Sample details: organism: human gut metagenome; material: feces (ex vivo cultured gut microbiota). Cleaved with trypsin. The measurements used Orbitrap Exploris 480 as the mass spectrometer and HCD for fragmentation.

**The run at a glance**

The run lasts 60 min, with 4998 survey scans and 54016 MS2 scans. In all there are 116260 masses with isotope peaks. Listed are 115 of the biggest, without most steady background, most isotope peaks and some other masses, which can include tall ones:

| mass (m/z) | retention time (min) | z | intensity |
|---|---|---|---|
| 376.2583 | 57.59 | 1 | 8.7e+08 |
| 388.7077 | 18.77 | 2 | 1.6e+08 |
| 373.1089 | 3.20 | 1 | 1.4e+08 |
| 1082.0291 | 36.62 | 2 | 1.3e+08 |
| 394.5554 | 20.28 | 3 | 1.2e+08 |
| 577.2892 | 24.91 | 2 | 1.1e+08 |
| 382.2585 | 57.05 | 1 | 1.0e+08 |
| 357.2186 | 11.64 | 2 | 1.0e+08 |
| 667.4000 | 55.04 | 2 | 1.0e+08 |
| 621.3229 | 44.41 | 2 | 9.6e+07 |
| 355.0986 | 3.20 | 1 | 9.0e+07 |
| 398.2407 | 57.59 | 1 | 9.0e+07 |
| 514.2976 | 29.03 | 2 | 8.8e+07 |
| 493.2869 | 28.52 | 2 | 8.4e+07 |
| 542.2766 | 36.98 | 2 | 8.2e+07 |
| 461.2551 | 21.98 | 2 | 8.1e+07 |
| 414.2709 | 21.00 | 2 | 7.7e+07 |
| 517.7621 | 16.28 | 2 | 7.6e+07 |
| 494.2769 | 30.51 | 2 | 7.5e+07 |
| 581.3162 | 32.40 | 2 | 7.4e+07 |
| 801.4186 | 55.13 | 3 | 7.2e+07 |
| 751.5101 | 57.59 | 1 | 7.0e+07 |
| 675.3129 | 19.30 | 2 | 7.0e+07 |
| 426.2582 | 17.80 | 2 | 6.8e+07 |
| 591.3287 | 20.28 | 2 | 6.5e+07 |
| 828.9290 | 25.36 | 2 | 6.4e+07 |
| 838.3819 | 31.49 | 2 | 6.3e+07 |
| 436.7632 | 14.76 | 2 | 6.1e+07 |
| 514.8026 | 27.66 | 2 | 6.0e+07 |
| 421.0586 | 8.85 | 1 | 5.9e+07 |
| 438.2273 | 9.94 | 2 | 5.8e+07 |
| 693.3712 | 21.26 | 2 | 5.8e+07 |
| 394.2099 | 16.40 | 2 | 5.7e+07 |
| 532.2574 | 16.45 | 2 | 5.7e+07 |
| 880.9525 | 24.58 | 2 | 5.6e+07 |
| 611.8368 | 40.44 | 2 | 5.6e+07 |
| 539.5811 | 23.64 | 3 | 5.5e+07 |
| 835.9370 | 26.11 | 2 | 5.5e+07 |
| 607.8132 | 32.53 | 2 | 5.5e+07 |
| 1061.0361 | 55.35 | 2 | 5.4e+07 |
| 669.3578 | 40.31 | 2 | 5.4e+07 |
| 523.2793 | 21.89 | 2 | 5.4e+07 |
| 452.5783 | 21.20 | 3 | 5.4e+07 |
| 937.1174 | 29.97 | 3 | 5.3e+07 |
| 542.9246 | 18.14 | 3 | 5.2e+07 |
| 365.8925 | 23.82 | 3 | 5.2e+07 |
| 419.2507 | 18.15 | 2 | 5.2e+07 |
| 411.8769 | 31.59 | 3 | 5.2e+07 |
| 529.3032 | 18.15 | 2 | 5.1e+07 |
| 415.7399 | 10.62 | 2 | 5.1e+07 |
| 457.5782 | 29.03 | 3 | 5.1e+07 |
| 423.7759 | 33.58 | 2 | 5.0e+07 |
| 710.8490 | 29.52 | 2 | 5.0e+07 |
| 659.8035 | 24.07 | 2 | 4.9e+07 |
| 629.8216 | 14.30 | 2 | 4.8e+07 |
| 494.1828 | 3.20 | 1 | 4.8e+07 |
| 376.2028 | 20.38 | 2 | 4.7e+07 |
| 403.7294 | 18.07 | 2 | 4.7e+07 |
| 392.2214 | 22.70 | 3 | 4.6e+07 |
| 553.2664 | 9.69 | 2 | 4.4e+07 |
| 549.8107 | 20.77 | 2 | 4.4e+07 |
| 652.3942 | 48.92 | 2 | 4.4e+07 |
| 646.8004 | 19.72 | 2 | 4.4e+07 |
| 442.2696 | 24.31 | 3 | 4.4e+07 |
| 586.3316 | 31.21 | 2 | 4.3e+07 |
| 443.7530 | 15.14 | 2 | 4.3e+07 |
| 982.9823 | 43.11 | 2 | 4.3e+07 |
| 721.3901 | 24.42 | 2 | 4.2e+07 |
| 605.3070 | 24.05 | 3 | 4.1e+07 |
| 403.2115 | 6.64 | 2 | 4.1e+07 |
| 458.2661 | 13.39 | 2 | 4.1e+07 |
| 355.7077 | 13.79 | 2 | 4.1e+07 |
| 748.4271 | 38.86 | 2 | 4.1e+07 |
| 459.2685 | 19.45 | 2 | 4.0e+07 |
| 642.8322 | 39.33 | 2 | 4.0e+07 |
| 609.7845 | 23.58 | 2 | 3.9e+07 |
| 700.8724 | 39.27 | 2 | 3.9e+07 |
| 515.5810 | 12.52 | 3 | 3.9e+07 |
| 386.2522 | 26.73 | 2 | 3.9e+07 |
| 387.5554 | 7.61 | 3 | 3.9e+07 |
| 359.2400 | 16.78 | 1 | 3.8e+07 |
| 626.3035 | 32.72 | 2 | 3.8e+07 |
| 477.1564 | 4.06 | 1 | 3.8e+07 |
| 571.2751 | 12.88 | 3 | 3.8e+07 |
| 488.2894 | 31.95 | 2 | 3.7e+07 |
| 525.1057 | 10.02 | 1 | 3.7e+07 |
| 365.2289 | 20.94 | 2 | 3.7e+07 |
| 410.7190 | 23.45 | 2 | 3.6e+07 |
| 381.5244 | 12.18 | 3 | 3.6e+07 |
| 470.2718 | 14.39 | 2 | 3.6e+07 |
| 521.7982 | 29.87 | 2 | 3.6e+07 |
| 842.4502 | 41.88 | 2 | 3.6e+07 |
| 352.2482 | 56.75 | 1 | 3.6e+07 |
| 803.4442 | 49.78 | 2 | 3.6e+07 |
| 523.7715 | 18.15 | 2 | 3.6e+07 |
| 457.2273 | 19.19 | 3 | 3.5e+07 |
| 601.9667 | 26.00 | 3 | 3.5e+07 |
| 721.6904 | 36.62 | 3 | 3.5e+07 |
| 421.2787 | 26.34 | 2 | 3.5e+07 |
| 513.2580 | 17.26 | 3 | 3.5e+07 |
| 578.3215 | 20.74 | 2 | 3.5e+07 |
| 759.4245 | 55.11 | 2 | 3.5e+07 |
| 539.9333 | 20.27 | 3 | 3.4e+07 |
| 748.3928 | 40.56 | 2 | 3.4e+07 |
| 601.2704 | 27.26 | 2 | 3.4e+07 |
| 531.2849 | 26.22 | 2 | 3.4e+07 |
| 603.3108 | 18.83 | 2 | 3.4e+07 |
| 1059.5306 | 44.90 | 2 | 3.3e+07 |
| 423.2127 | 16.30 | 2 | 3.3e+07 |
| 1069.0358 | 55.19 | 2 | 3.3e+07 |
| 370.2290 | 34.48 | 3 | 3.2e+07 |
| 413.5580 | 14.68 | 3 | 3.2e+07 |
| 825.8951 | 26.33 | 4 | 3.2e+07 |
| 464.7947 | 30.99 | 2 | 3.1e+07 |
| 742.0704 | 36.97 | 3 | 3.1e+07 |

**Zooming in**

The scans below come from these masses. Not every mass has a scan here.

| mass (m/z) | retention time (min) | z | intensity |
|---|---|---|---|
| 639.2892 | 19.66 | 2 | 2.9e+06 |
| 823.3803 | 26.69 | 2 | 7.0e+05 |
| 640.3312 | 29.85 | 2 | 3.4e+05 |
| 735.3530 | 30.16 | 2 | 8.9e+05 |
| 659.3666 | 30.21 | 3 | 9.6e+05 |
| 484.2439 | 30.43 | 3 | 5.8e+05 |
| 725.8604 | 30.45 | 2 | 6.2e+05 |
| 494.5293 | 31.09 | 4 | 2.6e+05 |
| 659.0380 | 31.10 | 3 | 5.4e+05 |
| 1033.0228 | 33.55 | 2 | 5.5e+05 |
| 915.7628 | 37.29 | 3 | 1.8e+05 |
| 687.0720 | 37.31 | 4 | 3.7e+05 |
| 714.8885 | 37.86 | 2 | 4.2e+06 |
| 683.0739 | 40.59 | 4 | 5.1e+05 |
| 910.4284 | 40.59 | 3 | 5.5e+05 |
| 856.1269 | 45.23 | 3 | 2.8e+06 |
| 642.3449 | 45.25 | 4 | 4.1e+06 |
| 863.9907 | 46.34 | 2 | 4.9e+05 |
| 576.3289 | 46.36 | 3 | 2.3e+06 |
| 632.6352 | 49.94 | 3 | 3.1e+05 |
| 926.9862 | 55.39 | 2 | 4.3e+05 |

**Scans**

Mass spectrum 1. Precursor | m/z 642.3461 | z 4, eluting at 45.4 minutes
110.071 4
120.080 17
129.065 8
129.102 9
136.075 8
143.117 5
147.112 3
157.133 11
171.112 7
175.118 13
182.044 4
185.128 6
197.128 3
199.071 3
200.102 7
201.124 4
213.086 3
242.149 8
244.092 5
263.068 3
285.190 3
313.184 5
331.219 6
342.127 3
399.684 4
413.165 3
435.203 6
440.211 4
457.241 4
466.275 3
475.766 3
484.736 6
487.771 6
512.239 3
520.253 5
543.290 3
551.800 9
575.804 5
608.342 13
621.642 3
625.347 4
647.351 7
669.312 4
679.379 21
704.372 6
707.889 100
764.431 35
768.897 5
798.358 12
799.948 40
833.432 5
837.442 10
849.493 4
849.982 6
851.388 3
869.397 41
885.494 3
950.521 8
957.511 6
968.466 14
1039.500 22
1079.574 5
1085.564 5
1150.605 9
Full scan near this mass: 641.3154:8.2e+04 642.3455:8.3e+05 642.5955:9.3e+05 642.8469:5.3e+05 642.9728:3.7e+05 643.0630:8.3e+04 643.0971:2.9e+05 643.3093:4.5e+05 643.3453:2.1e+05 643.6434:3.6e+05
Fragment ions: 175.118: y1+ +R, 331.219: y2+ +R, 487.771: y9++, 551.800: y10++ +Q, 608.342: y11++ +I, 679.379: y13++ +AA, 707.889: y14++ +G, 764.431: y15++ +I, 799.948: y16++ +A, 457.241: b4+, 669.312: b6+ +PD, 798.358: b7+ +E, 399.684: b7++, 869.397: b8+ +A, 435.203: b8++, 968.466: b9+ +V, 484.736: b9++, 1039.500: b10+ +A, 520.253: b10++, 957.511: y9-NH3+, 1085.564: y10-NH3+, 543.290: y10-NH3++, 440.211: b4-NH3+, 851.388: b8-H2O+, 129.065: internal-GA, 143.117: internal-AV-CO, 157.133: internal-AI-CO, 171.112: internal-AV, 185.128: internal-AI, 200.102: internal-GAA, 213.086: internal-PD, 242.149: internal-IQ, 313.184: internal-AIQ, 342.127: internal-PDE, 413.165: internal-PDEA
Putative peptide: KDVNPDEAVAIGAAIQGSVLTGERR, near certain

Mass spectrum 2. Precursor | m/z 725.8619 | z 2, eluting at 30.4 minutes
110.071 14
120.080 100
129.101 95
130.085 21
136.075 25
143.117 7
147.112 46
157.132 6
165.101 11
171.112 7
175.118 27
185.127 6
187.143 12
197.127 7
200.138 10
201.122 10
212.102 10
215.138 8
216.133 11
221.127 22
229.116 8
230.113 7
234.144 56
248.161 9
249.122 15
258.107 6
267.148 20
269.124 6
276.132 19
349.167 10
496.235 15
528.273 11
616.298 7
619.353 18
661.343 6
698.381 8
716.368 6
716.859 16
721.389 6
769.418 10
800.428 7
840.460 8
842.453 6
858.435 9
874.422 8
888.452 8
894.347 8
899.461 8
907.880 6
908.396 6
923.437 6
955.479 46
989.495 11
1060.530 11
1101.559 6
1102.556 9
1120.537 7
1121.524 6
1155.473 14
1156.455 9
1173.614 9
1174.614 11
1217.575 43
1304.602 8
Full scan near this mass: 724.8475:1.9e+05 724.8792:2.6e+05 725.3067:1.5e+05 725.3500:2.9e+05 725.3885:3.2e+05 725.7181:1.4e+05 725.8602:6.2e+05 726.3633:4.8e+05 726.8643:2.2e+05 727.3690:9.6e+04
Fragment ions: 147.112: y1+ +K, 234.144: y2+ +S, 349.167: y3+ +D, 496.235: y4+ +F, 923.437: y9+, 661.343: y12++ +RIE, 528.273: b4+, 698.381: b6+ +GL, 769.418: b7+ +A, 840.460: b8+ +A, 955.479: b9+ +D, 1102.556: b10+ +F, 1217.575: b11+ +D, 1304.602: b12+ +S, 129.101: y1-H2O+, 130.085: y1-NH3+, 216.133: y2-H2O+, 269.124: b2-NH3+, 716.859: precursor-H2O++, 143.117: internal-GL-CO, 157.132: internal-LA-CO, 171.112: internal-GL, 185.127: internal-LA, 258.107: internal-AAD, 120.080: immonium F
Putative peptide: ERIEGLAADFDSK, near certain

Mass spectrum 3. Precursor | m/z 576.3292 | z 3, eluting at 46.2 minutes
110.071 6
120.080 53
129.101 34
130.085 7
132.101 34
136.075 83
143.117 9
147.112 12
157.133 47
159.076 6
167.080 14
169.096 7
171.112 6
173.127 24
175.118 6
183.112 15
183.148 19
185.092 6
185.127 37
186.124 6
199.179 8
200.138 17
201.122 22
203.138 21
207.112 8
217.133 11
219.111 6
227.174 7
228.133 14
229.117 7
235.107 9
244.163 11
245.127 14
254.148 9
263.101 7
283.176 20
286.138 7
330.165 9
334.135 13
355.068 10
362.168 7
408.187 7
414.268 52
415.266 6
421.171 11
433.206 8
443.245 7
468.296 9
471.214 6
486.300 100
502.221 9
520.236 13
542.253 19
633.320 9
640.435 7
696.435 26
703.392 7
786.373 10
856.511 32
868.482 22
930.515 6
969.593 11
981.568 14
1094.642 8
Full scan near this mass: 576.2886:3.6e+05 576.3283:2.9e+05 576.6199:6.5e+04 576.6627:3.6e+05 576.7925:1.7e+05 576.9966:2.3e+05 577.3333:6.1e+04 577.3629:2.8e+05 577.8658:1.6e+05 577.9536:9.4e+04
Fragment ions: 147.112: y1+ +K, 486.300: y5+, 696.435: y7+ +PI, 868.482: y9+ +GD, 981.568: y10+ +L, 1094.642: y11+ +I, 201.122: b2+ +IS, 633.320: b6+, 129.101: y1-H2O+, 130.085: y1-NH3+, 186.124: y2-H2O+, 183.112: b2-H2O+, 254.148: b3-H2O+, 173.127: a2+, 244.163: a3+, 283.176: internal-PGK, 286.138: internal-LGD, 334.135: internal-AFD, 362.168: internal-FDV, 421.171: internal-SAFD, 433.206: internal-AFDV, 120.080: immonium F
Putative peptide: ISAFDVILGDPIPGKGK, very likely

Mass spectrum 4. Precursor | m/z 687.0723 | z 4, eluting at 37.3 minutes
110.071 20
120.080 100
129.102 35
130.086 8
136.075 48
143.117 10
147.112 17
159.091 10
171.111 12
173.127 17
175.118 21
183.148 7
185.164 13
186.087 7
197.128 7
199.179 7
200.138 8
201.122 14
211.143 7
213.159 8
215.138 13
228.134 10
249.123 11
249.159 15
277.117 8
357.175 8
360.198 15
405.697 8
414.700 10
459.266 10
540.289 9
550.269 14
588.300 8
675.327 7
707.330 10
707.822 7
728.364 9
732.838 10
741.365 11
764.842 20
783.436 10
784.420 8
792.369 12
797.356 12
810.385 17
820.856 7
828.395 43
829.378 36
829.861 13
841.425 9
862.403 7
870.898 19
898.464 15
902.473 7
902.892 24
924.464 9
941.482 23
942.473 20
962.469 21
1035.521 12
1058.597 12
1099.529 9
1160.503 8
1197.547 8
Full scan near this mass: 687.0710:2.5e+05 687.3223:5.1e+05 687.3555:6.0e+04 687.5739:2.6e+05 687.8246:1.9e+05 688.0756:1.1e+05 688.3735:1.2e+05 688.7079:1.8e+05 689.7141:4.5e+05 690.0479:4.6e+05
Fragment ions: 175.118: y1+ +R, 360.198: y3+ +GQ, 459.266: y4+ +V, 588.300: y5+ +E, 792.369: y7+ +GM(ox), 962.469: y9+ +GL, 1099.529: y10+ +H, 550.269: y10++, 707.330: y13++ +NAE, 764.842: y14++ +D, 902.892: y16++ +FE, 540.289: b5+, 741.365: b7+ +SN, 828.395: b8+ +S, 414.700: b8++, 941.482: b9+ +L, 728.364: y7-CH4SO+, 675.327: y13-CH4SO++, 732.838: y14-CH4SO++, 820.856: y15-NH3++, 870.898: y16-CH4SO++, 810.385: b8-H2O+, 405.697: b8-H2O++, 924.464: b9-NH3+, 143.117: internal-GL-CO, 171.111: internal-GL, 173.127: internal-SL-CO, 186.087: internal-NA, 201.122: internal-SL, 228.134: internal-GLG, 249.123: internal-FE-CO, 277.117: internal-FE, 110.071: immonium H, 120.080: immonium F, 159.091: immonium W
Putative peptide: KGPAWSNSLFEDNAEHGLGM(ox)EVGQR, near certain

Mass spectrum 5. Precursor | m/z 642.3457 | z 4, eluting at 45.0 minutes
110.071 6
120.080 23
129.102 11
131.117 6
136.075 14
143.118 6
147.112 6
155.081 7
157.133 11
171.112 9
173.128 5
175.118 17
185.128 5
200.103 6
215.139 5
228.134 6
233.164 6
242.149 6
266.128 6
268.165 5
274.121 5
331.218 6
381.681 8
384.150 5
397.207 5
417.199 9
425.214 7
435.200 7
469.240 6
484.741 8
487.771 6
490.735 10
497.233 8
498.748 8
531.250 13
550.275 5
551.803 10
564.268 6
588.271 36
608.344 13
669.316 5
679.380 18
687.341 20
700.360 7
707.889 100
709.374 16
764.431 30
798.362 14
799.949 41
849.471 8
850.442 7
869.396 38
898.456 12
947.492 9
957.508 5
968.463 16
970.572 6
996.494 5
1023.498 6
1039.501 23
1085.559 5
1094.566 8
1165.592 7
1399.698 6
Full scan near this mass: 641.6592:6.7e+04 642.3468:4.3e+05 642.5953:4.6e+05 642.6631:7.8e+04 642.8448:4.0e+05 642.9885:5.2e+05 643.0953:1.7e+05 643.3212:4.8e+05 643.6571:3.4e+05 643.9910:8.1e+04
The same precursor as scan 1 and at about the same time. Shared peaks include that scan's y2+, y9++, y10++, y11++, y13++, y14++, y15++ and y16++.
Fragment ions: 175.118: y1+ +R, 331.218: y2+ +R, 487.771: y9++, 551.803: y10++ +Q, 608.344: y11++ +I, 679.380: y13++ +AA, 707.889: y14++ +G, 764.431: y15++ +I, 799.949: y16++ +A, 849.471: y17++ +V, 669.316: b6+, 798.362: b7+ +E, 869.396: b8+ +A, 435.200: b8++, 968.463: b9+ +V, 484.741: b9++, 1039.501: b10+ +A, 957.508: y9-NH3+, 1085.559: y10-NH3+, 143.118: internal-AV-CO, 157.133: internal-AI-CO, 171.112: internal-AV, 185.128: internal-AI, 200.103: internal-GAA, 215.139: internal-LT, 242.149: internal-IQ
Putative peptide: KDVNPDEAVAIGAAIQGSVLTGERR, near certain
Likely interfering peptide: MPGIEPHAFFLVGPSGDR (3+), giving 531.250: y5+, 588.271: y6+, 687.341: y7+, 947.492: y9+, 1165.592: y11+, 1399.698: y13+

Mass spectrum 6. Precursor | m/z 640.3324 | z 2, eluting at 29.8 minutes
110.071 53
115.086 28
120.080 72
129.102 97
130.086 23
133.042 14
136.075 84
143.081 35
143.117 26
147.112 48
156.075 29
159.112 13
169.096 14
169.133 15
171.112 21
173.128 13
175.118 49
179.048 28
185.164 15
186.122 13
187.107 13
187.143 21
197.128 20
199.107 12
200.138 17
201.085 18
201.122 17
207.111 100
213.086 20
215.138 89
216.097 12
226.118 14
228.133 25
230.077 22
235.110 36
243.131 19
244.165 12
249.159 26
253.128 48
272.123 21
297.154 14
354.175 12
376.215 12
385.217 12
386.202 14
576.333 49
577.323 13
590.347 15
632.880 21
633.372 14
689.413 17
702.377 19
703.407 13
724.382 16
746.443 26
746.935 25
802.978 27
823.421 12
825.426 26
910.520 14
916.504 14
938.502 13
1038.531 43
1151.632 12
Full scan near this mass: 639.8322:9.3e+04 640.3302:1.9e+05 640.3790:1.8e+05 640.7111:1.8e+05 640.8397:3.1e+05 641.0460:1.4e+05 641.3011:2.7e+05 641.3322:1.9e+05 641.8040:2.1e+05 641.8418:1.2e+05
Fragment ions: 147.112: y1+ +K, 702.377: y6+, 916.504: y8+ +TL, 235.110: b2+ +SF, 129.102: y1-H2O+, 130.086: y1-NH3+, 385.217: y3-H2O+, 386.202: y3-NH3+, 207.111: a2+, 120.080: immonium F
Putative peptide: SFETLDAIQQK, toss-up

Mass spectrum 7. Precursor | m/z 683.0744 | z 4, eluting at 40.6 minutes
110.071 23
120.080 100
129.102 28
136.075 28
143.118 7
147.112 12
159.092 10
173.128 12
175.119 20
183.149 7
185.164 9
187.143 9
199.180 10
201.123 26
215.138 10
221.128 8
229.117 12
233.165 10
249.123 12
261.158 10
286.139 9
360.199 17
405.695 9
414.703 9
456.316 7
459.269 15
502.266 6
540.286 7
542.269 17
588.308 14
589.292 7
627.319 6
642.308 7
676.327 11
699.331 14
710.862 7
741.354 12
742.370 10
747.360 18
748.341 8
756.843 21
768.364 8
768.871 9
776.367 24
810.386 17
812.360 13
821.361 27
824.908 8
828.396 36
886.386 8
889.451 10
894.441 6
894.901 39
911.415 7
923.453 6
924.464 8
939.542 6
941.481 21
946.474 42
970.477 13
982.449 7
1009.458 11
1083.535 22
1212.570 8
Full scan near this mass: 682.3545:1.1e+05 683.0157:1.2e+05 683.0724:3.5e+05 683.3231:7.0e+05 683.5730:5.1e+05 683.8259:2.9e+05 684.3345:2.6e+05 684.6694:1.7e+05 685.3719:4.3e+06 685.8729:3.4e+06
Relative to scan 4, this peptide measures about 15.99 Da lighter. Shared peaks include scan 4's b7+, b8+, b8++, b9+, y1+, y3+, y4+ and y5+. Shifted by that mass, divided by the ion's charge: scan 4's y7+ to 776.367, y9+ to 946.474, y10+ to 1083.535, y10++ to 542.269, y13++ to 699.331.
Fragment ions: 175.119: y1+ +R, 360.199: y3+ +GQ, 459.269: y4+ +V, 588.308: y5+ +E, 776.367: y7+ +GM, 889.451: y8+ +L, 946.474: y9+ +G, 1083.535: y10+ +H, 542.269: y10++, 1212.570: y11+ +E, 642.308: y12++ +A, 699.331: y13++ +N, 756.843: y14++ +D, 821.361: y15++ +E, 894.901: y16++ +F, 540.286: b5+, 627.319: b6+ +S, 741.354: b7+ +N, 828.396: b8+ +S, 414.703: b8++, 941.481: b9+ +L, 748.341: y14-NH3++, 812.360: y15-H2O++, 886.386: y16-NH3++, 810.386: b8-H2O+, 405.695: b8-H2O++, 924.464: b9-NH3+, 173.128: internal-SL-CO, 201.123: internal-SL, 229.117: internal-EV, 233.165: internal-LF-CO, 261.158: internal-LF, 286.139: internal-EVG, 110.071: immonium H, 120.080: immonium F, 159.092: immonium W
Putative peptide: KGPAWSNSLFEDNAEHGLGMEVGQR, near certain

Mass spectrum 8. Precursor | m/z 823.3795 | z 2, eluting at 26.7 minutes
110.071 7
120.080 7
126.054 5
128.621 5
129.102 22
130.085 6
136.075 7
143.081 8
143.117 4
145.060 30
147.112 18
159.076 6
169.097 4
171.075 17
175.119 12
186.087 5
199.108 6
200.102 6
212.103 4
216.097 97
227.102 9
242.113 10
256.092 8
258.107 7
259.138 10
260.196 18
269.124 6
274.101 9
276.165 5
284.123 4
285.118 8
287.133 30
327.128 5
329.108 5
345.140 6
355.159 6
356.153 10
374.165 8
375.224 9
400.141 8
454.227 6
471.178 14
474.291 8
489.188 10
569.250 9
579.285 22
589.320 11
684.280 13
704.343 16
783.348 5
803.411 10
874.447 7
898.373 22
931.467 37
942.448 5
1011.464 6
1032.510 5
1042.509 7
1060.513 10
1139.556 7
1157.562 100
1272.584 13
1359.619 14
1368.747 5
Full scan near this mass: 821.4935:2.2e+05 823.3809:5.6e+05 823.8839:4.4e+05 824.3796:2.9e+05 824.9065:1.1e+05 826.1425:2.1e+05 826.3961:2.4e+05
Fragment ions: 147.112: y1+ +K, 260.196: y2+ +L, 375.224: y3+ +D, 474.291: y4+ +V, 589.320: y5+ +D, 704.343: y6+ +D, 803.411: y7+ +V, 874.447: y8+ +A, 931.467: y9+ +G, 1060.513: y10+ +E, 1157.562: y11+ +P, 579.285: y11++, 1272.584: y12+ +D, 1359.619: y13+ +S, 145.060: b2+ +SG, 216.097: b3+ +A, 287.133: b4+ +A, 374.165: b5+ +S, 489.188: b6+ +D, 129.102: y1-H2O+, 130.085: y1-NH3+, 1042.509: y10-H2O+, 1139.556: y11-H2O+, 269.124: b4-H2O+, 356.153: b5-H2O+, 471.178: b6-H2O+, 259.138: a4+, 143.081: internal-AA, 159.076: internal-AS, 199.108: internal-PE-CO, 200.102: internal-GAA, 227.102: internal-PE, 256.092: internal-ASD-H2O, 258.107: internal-EGA, 274.101: internal-ASD, 284.123: internal-PEG, 345.140: internal-AASD, 355.159: internal-PEGA, 454.227: internal-PEGAV, 569.250: internal-PEGAVD
Putative peptide: SGAASDPEGAVDDVDLK, near certain

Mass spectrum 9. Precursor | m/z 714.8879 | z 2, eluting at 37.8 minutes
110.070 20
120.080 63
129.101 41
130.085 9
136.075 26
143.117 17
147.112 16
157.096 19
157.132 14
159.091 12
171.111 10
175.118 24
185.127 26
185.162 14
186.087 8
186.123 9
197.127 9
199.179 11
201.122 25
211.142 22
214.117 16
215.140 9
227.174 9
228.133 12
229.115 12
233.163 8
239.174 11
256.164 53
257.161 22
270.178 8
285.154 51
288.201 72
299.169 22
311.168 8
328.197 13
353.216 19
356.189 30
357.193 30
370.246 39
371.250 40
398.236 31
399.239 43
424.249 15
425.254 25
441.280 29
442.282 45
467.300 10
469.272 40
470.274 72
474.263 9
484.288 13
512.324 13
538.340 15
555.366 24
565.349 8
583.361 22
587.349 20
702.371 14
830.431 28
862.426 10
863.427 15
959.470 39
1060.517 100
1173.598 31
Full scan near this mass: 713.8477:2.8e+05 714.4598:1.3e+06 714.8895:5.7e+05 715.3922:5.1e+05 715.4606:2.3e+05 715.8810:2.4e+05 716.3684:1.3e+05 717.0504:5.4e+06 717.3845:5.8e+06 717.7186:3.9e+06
Fragment ions: 175.118: y1+ +R, 288.201: y2+ +I, 474.263: y4+ +AD, 587.349: y5+ +L, 702.371: y6+ +D, 830.431: y7+ +Q, 959.470: y8+ +E, 1060.517: y9+ +T, 1173.598: y10+ +I, 157.096: b2+ +VG, 256.164: b3+ +V, 129.101: a2+, 270.178: internal-GVI
Putative peptide: VGVITEQDLADIR, near certain

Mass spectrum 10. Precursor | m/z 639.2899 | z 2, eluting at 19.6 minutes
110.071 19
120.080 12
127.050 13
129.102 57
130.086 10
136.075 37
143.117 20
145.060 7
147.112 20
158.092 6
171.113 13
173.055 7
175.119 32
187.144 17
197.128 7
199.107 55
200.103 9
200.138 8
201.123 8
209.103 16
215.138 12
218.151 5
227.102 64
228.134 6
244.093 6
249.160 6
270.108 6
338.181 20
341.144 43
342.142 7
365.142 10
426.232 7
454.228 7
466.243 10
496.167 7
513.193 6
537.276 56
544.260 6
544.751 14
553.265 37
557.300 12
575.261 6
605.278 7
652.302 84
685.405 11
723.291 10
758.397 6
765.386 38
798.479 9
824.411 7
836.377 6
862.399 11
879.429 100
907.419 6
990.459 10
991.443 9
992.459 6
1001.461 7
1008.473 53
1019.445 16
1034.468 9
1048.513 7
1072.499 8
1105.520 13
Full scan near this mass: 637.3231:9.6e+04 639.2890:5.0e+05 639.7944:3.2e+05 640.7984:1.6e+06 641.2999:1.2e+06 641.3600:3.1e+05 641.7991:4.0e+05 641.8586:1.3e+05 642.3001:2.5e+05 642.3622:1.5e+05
Fragment ions: 175.119: y1+ +R, 338.181: y2+ +Y, 466.243: y3+ +Q, 537.276: y4+ +A, 652.302: y5+ +D, 765.386: y6+ +I, 879.429: y7+ +N, 1008.473: y8+ +E, 1105.520: y9+ +P, 553.265: y9++, 173.055: b2+ +GD, 270.108: b3+ +P, 513.193: b5+ +EN, 158.092: y1-NH3+, 862.399: y7-NH3+, 990.459: y8-H2O+, 991.443: y8-NH3+, 544.260: y9-H2O++, 544.751: y9-NH3++, 496.167: b5-NH3+, 723.291: b7-H2O+, 145.060: a2+, 199.107: internal-PE-CO, 200.103: internal-AQ, 200.138: internal-NI-CO, 227.102: internal-PE, 228.134: internal-NI, 244.093: internal-EN, 341.144: internal-PEN, 454.228: internal-PENI, 136.075: immonium Y
Putative peptide: GDPENIDAQYR, near certain

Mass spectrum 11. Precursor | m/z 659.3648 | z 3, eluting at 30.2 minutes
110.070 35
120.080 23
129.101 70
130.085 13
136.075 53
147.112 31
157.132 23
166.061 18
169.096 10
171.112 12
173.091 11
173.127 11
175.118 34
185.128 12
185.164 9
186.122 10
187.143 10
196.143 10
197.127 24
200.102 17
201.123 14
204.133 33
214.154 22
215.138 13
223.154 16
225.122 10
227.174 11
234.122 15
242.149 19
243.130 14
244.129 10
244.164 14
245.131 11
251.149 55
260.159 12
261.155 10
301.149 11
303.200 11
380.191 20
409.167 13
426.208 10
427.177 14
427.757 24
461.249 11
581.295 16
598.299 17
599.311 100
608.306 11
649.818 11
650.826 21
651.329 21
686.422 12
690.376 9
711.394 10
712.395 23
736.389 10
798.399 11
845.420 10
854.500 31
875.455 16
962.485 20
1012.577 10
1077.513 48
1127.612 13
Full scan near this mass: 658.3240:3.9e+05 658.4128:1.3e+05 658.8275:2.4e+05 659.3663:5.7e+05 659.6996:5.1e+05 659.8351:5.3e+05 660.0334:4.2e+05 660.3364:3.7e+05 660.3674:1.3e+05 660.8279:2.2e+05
Fragment ions: 147.112: y1+ +K, 204.133: y2+ +G, 303.200: y3+ +V, 244.164: y5++ +AL, 686.422: y7+ +AQ, 854.500: y9+ +PA, 427.757: y9++, 1012.577: y11+ +GT, 1127.612: y12+ +N(deam), 251.149: b2+ +LH, 380.191: b3+ +E, 608.306: b5+ +ID, 736.389: b6+ +K, 129.101: y1-H2O+, 130.085: y1-NH3+, 186.122: y2-H2O+, 223.154: a2+, 110.070: immonium H
Putative peptide: LHEIDKLN(deam)GTPAAQALVGK, near certain

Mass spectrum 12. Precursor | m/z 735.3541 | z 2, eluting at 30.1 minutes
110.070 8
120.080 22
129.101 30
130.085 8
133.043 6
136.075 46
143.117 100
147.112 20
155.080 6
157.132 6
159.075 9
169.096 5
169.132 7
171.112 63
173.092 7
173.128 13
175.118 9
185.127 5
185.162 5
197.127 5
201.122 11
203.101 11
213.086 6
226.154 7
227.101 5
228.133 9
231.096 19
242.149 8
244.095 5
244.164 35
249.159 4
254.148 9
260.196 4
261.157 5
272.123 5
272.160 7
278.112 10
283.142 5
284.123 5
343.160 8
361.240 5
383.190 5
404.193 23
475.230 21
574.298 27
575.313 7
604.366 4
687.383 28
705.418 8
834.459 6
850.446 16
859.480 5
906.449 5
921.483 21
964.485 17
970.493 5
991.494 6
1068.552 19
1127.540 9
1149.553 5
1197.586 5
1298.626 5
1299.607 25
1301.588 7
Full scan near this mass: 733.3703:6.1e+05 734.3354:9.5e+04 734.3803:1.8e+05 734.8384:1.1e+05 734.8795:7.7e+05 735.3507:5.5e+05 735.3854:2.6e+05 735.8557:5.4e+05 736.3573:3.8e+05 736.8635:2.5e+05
Fragment ions: 147.112: y1+ +K, 244.164: y2+ +P, 404.193: y3+ +C(cam), 475.230: y4+ +A, 574.298: y5+ +V, 687.383: y6+ +I, 850.446: y7+ +Y, 964.485: y8+ +N, 1127.540: y9+ +Y, 1299.607: y11+ +GD, 171.112: b2+ +AV, 228.133: b3+ +G, 343.160: b4+ +D, 129.101: y1-H2O+, 130.085: y1-NH3+, 226.154: y2-H2O+, 143.117: a2+, 272.123: internal-VGD, 278.112: internal-YN, 133.043: immonium C(cam), 136.075: immonium Y
Putative peptide: AVGDYNYIVAC(cam)PK, near certain

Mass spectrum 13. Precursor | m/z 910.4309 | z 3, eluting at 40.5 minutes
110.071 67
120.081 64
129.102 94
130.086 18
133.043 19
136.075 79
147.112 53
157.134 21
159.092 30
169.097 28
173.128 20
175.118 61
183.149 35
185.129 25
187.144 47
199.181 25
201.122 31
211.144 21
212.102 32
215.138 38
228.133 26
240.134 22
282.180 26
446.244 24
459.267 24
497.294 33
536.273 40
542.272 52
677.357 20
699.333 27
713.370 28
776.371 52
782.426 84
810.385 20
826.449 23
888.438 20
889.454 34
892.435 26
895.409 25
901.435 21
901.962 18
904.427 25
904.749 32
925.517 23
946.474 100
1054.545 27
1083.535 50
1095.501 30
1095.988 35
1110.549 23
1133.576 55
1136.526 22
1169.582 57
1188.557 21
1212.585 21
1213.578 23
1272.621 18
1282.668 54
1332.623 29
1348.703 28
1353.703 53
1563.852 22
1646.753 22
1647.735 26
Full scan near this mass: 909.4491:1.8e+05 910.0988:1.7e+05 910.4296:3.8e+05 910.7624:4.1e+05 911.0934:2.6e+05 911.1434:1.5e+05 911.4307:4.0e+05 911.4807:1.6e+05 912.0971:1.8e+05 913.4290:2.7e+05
The same neutral mass as scan 7, in a different charge state and at about the same time. The peaks in common include scan 7's y4+, y7+, y8+, y9+, y10+, y10++, y11+ and y13++.
Fragment ions: 175.118: y1+ +R, 459.267: y4+ +VGQ, 776.371: y7+ +GME, 889.454: y8+ +L, 946.474: y9+ +G, 1083.535: y10+ +H, 542.272: y10++, 1212.585: y11+ +E, 699.333: y13++ +NA, 1095.501: y20++, 1332.623: b12+, 1646.753: b15+ +NAE, 169.097: b2-NH3+, 810.385: b8-H2O+, 904.427: precursor-H2O+++, 904.749: precursor-NH3+++, 228.133: internal-GLG, 110.071: immonium H, 120.081: immonium F, 159.092: immonium W, 1213.578: y11+ M+1
Putative peptide: KGPAWSNSLFEDNAEHGLGMEVGQR, very likely
Likely interfering peptide: GSLPIALDEVITDGHKR (2+), giving 497.294: y4+, 713.370: y6+, 826.449: y7+, 925.517: y8+, 1169.582: y10+, 1282.668: y11+, 1353.703: y12+, 1563.852: y14+

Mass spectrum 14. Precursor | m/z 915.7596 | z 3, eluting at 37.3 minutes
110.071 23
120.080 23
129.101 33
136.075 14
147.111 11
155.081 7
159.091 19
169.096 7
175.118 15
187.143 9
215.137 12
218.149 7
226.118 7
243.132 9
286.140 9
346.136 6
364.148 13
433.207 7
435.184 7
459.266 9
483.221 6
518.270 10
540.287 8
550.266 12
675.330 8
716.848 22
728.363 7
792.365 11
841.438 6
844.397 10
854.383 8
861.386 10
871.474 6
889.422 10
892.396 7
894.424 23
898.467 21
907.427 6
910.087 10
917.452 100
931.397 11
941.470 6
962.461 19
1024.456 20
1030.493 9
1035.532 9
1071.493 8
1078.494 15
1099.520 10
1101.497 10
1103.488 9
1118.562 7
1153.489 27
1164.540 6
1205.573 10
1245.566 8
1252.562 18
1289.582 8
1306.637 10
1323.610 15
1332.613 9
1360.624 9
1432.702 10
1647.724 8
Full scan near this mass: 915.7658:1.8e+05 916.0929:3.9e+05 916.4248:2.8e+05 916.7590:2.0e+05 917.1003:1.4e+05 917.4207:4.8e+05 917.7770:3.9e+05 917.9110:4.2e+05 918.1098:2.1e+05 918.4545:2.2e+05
The same neutral mass as scan 4, in a different charge state and at about the same time. The peaks in common include that scan's b5+, b9+, y1+, y4+, y7+, y9+, y10+ and y10++.
Fragment ions: 175.118: y1+ +R, 459.266: y4+ +VGQ, 792.365: y7+ +GM(ox)E, 962.461: y9+ +GL, 1099.520: y10+ +H, 550.266: y10++, 1103.488: y20++, 540.287: b5+, 941.470: b9+, 1332.613: b12+ +FED, 892.396: b16++, 286.140: y5-NH3++, 728.363: y7-CH4SO+, 898.467: y9-CH4SO+, 1035.532: y10-CH4SO+, 518.270: y10-CH4SO++, 1071.493: y20-CH4SO++, 169.096: b2-NH3+, 894.424: precursor-CH4SO+++, 910.087: precursor-NH3+++, 226.118: internal-GPA, 110.071: immonium H, 120.080: immonium F, 159.091: immonium W
Putative peptide: KGPAWSNSLFEDNAEHGLGM(ox)EVGQR, very likely

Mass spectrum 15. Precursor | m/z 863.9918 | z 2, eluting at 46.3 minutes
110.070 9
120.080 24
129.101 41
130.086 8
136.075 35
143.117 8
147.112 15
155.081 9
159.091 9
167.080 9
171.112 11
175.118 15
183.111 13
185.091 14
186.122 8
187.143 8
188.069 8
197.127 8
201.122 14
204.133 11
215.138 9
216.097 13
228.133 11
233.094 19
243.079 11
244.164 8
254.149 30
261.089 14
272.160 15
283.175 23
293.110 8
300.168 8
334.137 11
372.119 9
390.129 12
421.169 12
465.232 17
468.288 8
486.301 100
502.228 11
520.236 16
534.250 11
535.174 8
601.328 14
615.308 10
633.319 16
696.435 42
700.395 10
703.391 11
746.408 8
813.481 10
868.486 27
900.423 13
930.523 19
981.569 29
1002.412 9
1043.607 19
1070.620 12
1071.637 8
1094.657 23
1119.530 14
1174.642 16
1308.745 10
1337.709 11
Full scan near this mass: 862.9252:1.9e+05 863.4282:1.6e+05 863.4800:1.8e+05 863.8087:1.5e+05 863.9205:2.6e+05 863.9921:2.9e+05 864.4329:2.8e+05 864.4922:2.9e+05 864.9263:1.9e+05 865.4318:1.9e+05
The same neutral mass as scan 3, in a different charge state and at about the same time. The peaks in common include that scan's b2+, b6+, y1+, y5+, y7+, y9+, y10+ and y11+.
Fragment ions: 147.112: y1+ +K, 204.133: y2+ +G, 486.301: y5+ +PGK, 696.435: y7+ +PI, 868.486: y9+ +GD, 981.569: y10+ +L, 1094.657: y11+ +I, 1308.745: y13+ +DV, 201.122: b2+ +IS, 272.160: b3+ +A, 534.250: b5+ +FD, 633.319: b6+ +V, 746.408: b7+ +I, 129.101: y1-H2O+, 130.086: y1-NH3+, 186.122: y2-H2O+, 183.111: b2-H2O+, 254.149: b3-H2O+, 615.308: b6-H2O+, 244.164: a3+, 143.117: internal-LG-CO, 155.081: internal-PG, 171.112: internal-LG, 283.175: internal-PGK, 334.137: internal-AFD, 421.169: internal-SAFD, 120.080: immonium F
Putative peptide: ISAFDVILGDPIPGKGK, near certain

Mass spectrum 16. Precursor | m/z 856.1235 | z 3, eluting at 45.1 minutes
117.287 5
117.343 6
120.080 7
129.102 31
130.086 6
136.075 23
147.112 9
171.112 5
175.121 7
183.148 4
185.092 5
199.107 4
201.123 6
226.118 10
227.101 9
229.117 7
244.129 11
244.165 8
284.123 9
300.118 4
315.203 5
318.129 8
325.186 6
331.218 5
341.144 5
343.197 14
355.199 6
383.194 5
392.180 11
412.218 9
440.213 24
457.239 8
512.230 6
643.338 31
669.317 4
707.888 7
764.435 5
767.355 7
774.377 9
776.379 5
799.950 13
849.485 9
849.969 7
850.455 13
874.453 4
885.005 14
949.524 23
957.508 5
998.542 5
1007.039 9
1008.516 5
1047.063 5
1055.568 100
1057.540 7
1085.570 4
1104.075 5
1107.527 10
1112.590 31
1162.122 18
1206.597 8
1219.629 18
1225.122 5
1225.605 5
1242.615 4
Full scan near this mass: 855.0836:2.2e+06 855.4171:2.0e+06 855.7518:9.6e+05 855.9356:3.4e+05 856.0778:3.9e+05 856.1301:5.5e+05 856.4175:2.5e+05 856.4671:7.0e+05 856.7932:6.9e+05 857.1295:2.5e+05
The same neutral mass as scan 5, at another charge and at about the same time. Recurring here: that scan's b6+, y1+, y2+, y14++, y15++, y16++ and y17++.
Fragment ions: 175.121: y1+ +R, 331.218: y2+ +R, 707.888: y14++, 764.435: y15++ +I, 799.950: y16++ +A, 849.485: y17++ +V, 885.005: y18++ +A, 949.524: y19++ +E, 1007.039: y20++ +D, 1055.568: y21++ +P, 1112.590: y22++ +N, 1162.122: y23++ +V, 1219.629: y24++ +D, 244.129: b2+ +KD, 343.197: b3+ +V, 457.239: b4+ +N, 669.317: b6+ +PD, 957.508: y9-NH3+, 1085.570: y10-NH3+, 1047.063: y21-NH3++, 1104.075: y22-NH3++, 226.118: b2-H2O+, 227.101: b2-NH3+, 325.186: b3-H2O+, 440.213: b4-NH3+, 315.203: a3+, 850.455: precursor-NH3+++, 171.112: internal-AV
Putative peptide: KDVNPDEAVAIGAAIQGSVLTGERR, near certain

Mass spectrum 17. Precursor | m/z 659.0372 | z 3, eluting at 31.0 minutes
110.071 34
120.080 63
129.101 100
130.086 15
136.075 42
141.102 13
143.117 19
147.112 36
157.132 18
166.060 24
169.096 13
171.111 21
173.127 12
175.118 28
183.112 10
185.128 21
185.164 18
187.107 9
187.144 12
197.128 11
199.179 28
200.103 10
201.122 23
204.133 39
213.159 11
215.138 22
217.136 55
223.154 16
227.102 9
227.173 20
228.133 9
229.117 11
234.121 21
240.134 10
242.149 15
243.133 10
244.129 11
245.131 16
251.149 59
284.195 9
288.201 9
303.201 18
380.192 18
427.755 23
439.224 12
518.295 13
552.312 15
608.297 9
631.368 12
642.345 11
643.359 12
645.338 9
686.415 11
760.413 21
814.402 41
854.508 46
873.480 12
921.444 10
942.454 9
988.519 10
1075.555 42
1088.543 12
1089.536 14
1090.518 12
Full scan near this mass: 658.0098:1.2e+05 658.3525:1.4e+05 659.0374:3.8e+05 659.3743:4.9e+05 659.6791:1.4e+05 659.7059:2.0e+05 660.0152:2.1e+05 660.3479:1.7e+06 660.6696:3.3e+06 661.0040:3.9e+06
Relative to scan 11, the neutral mass is about 0.98 Da lighter. Recurring here: scan 11's b3+, b5+, y1+, y2+, y3+, y7+, y9+ and y9++.
Fragment ions: 147.112: y1+ +K, 204.133: y2+ +G, 303.201: y3+ +V, 686.415: y7+, 854.508: y9+ +PA, 427.755: y9++, 251.149: b2+ +LH, 380.192: b3+ +E, 608.297: b5+ +ID, 645.338: b12++, 129.101: y1-H2O+, 130.086: y1-NH3+, 187.107: y2-NH3+, 223.154: a2+, 240.134: internal-PAA, 284.195: internal-ALV, 439.224: internal-PAAQA, 552.312: internal-PAAQAL, 110.071: immonium H
Putative peptide: LHEIDKLNGTPAAQALVGK, very likely

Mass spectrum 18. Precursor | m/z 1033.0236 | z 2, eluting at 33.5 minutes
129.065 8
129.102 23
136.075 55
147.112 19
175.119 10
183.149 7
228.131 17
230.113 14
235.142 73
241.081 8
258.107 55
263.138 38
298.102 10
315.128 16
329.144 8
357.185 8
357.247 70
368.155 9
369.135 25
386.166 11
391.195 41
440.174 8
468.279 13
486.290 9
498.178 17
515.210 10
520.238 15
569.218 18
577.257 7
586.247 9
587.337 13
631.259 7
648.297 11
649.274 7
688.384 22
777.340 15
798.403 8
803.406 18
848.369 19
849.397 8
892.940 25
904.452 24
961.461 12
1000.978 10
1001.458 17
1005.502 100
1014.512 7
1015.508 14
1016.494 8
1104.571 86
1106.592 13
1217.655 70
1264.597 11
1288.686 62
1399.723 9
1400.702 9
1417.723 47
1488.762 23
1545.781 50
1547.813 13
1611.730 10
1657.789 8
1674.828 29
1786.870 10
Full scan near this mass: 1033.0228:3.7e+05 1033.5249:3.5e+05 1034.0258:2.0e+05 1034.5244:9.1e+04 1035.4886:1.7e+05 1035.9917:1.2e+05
Fragment ions: 147.112: y1+ +K, 357.247: y3+ +PL, 486.290: y4+ +E, 587.337: y5+ +T, 688.384: y6+ +T, 803.406: y7+ +D, 904.452: y8+ +T, 1005.502: y9+ +T, 1104.571: y10+ +V, 1217.655: y11+ +L, 1288.686: y12+ +A, 1417.723: y13+ +E, 1488.762: y14+ +A, 1545.781: y15+ +G, 1674.828: y16+ +E, 263.138: b2+ +YV, 391.195: b3+ +Q, 520.238: b4+ +E, 577.257: b5+ +G, 648.297: b6+ +A, 777.340: b7+ +E, 848.369: b8+ +A, 961.461: b9+ +L, 129.102: y1-H2O+, 468.279: y4-H2O+, 1399.723: y13-H2O+, 1400.702: y13-NH3+, 1657.789: y16-NH3+, 892.940: y17-H2O++, 631.259: b6-NH3+, 235.142: a2+, 129.065: internal-GA, 228.131: internal-VQ, 230.113: internal-QE-CO, 258.107: internal-QE, 315.128: internal-QEG, 329.144: internal-GAEA, 386.166: internal-QEGA, 136.075: immonium Y
Putative peptide: YVQEGAEALVTTDTTEPLK, near certain

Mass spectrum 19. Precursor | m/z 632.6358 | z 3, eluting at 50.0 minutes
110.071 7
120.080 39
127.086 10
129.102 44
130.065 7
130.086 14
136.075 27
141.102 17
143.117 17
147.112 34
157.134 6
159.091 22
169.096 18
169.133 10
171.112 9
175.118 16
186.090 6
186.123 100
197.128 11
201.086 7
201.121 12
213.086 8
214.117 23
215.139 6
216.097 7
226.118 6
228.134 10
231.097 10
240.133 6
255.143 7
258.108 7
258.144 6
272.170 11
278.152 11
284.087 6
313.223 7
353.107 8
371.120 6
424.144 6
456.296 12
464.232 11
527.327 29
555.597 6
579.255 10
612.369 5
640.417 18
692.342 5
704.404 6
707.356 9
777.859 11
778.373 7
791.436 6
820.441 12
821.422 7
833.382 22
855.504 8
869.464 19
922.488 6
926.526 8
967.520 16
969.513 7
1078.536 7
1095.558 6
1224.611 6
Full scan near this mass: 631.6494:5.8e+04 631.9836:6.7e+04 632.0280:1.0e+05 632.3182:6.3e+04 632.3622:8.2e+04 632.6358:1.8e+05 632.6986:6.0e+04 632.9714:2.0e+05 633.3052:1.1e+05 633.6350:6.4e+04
Fragment ions: 147.112: y1+ +K, 278.152: y2+ +M, 464.232: y3+ +W, 579.255: y4+ +D, 707.356: y5+ +K, 820.441: y6+ +L, 967.520: y7+ +F, 1095.558: y8+ +Q, 1224.611: y9+ +E, 777.859: y13++, 214.117: b2+ +NV, 129.102: y1-H2O+, 130.086: y1-NH3+, 1078.536: y8-NH3+, 833.382: y14-NH3++, 186.123: a2+, 201.086: internal-AE, 228.134: internal-VQ, 258.108: internal-EQ, 120.080: immonium F, 159.091: immonium W
Putative peptide: NVQGDSAEQFLKDWMK, near certain
Likely interfering peptide: KLAEAVAGEVASQLAALPR (3+), giving 175.118: y1+, 272.170: y2+, 313.223: b3+, 527.327: y5+, 612.369: b6+, 855.504: y8+, 869.464: b9+

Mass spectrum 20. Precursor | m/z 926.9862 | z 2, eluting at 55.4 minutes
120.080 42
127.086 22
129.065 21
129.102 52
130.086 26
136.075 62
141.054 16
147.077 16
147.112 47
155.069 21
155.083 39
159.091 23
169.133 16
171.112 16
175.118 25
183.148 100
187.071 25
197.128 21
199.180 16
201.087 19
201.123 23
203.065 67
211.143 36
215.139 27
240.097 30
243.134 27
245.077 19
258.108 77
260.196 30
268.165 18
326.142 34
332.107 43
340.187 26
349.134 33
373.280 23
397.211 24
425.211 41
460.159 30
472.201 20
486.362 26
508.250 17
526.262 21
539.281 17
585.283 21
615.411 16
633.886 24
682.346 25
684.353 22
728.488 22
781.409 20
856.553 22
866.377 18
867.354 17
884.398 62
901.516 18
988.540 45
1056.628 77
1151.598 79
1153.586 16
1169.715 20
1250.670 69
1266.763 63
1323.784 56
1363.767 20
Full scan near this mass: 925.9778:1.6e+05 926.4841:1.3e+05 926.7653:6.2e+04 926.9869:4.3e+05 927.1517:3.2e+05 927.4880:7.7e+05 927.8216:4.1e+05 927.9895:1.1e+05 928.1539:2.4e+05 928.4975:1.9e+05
Fragment ions: 175.118: y1+ +R, 901.516: y8+, 988.540: y9+ +S, 1151.598: y10+ +Y, 1250.670: y11+ +V, 1363.767: y12+ +I, 472.201: b5-H2O+, 585.283: b6-H2O+, 684.353: b7-H2O+, 136.075: immonium Y
Putative peptide: STAETIVYSALETLAQR, very likely

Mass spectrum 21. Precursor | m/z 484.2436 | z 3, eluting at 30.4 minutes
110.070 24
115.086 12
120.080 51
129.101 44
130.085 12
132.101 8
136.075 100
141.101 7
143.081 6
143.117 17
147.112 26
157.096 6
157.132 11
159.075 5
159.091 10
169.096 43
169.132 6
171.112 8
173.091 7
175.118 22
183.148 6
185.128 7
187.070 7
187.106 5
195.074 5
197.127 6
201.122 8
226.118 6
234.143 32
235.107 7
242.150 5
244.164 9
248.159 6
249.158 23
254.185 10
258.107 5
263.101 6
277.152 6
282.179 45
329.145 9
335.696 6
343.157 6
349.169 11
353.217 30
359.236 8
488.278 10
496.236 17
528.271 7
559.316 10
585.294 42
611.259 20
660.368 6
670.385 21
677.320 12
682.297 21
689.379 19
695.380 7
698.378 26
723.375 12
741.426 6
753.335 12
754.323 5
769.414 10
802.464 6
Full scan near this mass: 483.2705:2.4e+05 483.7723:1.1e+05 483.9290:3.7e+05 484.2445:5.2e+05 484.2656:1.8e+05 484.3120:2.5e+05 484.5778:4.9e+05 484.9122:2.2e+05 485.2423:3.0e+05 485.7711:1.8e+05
The same neutral mass as scan 2, at another charge and at about the same time. Shared peaks include that scan's b4+, b6+, b7+, y1+, y2+, y3+ and y4+.
Fragment ions: 147.112: y1+ +K, 234.143: y2+ +S, 349.169: y3+ +D, 496.236: y4+ +F, 611.259: y5+ +D, 682.297: y6+ +A, 753.335: y7+ +A, 528.271: b4+, 585.294: b5+ +G, 698.378: b6+ +L, 769.414: b7+ +A, 129.101: y1-H2O+, 130.085: y1-NH3+, 670.385: a6+, 242.150: internal-GLA, 258.107: internal-AAD, 120.080: immonium F
Putative peptide: ERIEGLAADFDSK, near certain

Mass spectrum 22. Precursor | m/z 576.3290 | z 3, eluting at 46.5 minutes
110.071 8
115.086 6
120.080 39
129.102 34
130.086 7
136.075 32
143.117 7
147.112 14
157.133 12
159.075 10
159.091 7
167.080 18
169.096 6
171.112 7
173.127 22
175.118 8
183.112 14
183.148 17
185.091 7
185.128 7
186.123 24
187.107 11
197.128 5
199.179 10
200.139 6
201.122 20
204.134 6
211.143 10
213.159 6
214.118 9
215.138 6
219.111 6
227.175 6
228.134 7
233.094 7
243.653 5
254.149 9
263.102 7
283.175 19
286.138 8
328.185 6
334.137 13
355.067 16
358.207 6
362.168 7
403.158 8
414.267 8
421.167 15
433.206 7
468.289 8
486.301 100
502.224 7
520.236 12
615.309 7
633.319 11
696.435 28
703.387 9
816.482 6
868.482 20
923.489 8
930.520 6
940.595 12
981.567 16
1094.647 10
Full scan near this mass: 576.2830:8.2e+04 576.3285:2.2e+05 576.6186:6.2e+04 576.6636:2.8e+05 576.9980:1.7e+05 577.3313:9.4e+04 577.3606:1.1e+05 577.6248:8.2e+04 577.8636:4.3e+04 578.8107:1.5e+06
Same precursor as scan 3 and at about the same time. Recurring here: that scan's b2+, b6+, y1+, y5+, y7+, y9+, y10+ and y11+.
Fragment ions: 147.112: y1+ +K, 204.134: y2+ +G, 486.301: y5+ +PGK, 243.653: y5++, 696.435: y7+ +PI, 868.482: y9+ +GD, 981.567: y10+ +L, 1094.647: y11+ +I, 201.122: b2+ +IS, 633.319: b6+, 129.102: y1-H2O+, 130.086: y1-NH3+, 186.123: y2-H2O+, 187.107: y2-NH3+, 183.112: b2-H2O+, 254.149: b3-H2O+, 615.309: b6-H2O+, 173.127: a2+, 143.117: internal-LG-CO, 159.075: internal-SA, 171.112: internal-LG, 183.148: internal-PI-CO, 199.179: internal-IL-CO, 211.143: internal-PI, 213.159: internal-VI, 219.111: internal-AF, 227.175: internal-IL, 263.102: internal-FD, 283.175: internal-PGK, 286.138: internal-LGD, 328.185: internal-DVI, 334.137: internal-AFD, 362.168: internal-FDV, 421.167: internal-SAFD, 433.206: internal-AFDV, 120.080: immonium F
Putative peptide: ISAFDVILGDPIPGKGK, near certain

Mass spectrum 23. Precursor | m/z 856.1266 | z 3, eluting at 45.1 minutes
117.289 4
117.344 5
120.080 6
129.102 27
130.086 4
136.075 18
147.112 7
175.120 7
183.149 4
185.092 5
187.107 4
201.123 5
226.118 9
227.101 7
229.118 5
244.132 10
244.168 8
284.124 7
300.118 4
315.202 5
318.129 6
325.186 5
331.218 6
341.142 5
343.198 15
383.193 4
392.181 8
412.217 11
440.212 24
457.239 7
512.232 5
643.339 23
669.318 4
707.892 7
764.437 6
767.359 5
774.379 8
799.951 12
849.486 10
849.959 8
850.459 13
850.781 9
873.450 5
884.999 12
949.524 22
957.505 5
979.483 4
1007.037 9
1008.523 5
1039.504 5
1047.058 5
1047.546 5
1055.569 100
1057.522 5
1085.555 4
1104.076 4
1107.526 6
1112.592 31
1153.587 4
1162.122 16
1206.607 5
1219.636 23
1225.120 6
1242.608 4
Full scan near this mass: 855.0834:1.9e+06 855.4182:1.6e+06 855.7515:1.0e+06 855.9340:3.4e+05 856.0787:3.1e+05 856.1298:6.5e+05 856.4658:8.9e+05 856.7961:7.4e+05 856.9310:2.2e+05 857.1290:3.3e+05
The same neutral mass as scan 1, in a different charge state and at about the same time. Shared peaks include scan 1's b4+, b6+, b10+, y1+, y2+, y14++, y15++ and y16++.
Fragment ions: 175.120: y1+ +R, 331.218: y2+ +R, 707.892: y14++, 764.437: y15++ +I, 799.951: y16++ +A, 849.486: y17++ +V, 884.999: y18++ +A, 949.524: y19++ +E, 1007.037: y20++ +D, 1055.569: y21++ +P, 1112.592: y22++ +N, 1162.122: y23++ +V, 1219.636: y24++ +D, 244.132: b2+ +KD, 343.198: b3+ +V, 457.239: b4+ +N, 669.318: b6+ +PD, 1039.504: b10+, 957.505: y9-NH3+, 1085.555: y10-NH3+, 1047.058: y21-NH3++, 1104.076: y22-NH3++, 226.118: b2-H2O+, 227.101: b2-NH3+, 325.186: b3-H2O+, 440.212: b4-NH3+, 315.202: a3+, 850.459: precursor-NH3+++, 187.107: internal-SV, 512.232: internal-PDEAV
Putative peptide: KDVNPDEAVAIGAAIQGSVLTGERR, near certain
Likely interfering peptide: TTDVTGTIELPEGVEM(ox)VMPGDNIK (3+), giving 147.112: y1+, 318.129: b3+, 643.339: y6+, 774.379: y7+, 873.450: y8+

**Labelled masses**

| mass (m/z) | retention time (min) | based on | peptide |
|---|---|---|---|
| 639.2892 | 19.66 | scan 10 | GDPENIDAQYR |
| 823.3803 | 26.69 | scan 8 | SGAASDPEGAVDDVDLK |
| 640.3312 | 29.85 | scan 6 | SFETLDAIQQK (uncertain) |
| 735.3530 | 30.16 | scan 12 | AVGDYNYIVAC(cam)PK |
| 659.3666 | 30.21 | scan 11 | LHEIDKLN(deam)GTPAAQALVGK |
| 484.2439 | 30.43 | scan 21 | ERIEGLAADFDSK |
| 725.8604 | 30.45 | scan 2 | ERIEGLAADFDSK |
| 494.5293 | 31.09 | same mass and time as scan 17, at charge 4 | LHEIDKLNGTPAAQALVGK |
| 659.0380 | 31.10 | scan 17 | LHEIDKLNGTPAAQALVGK |
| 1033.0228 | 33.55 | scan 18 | YVQEGAEALVTTDTTEPLK |
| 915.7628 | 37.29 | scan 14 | KGPAWSNSLFEDNAEHGLGM(ox)EVGQR |
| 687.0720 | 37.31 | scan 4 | KGPAWSNSLFEDNAEHGLGM(ox)EVGQR |
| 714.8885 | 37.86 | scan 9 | VGVITEQDLADIR |
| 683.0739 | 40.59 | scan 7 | KGPAWSNSLFEDNAEHGLGMEVGQR |
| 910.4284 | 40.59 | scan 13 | KGPAWSNSLFEDNAEHGLGMEVGQR |
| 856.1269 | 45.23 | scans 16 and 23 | KDVNPDEAVAIGAAIQGSVLTGERR |
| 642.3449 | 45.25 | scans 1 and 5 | KDVNPDEAVAIGAAIQGSVLTGERR |
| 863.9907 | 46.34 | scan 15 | ISAFDVILGDPIPGKGK |
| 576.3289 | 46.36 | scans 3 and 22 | ISAFDVILGDPIPGKGK |
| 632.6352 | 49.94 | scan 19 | NVQGDSAEQFLKDWMK |
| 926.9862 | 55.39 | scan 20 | STAETIVYSALETLAQR |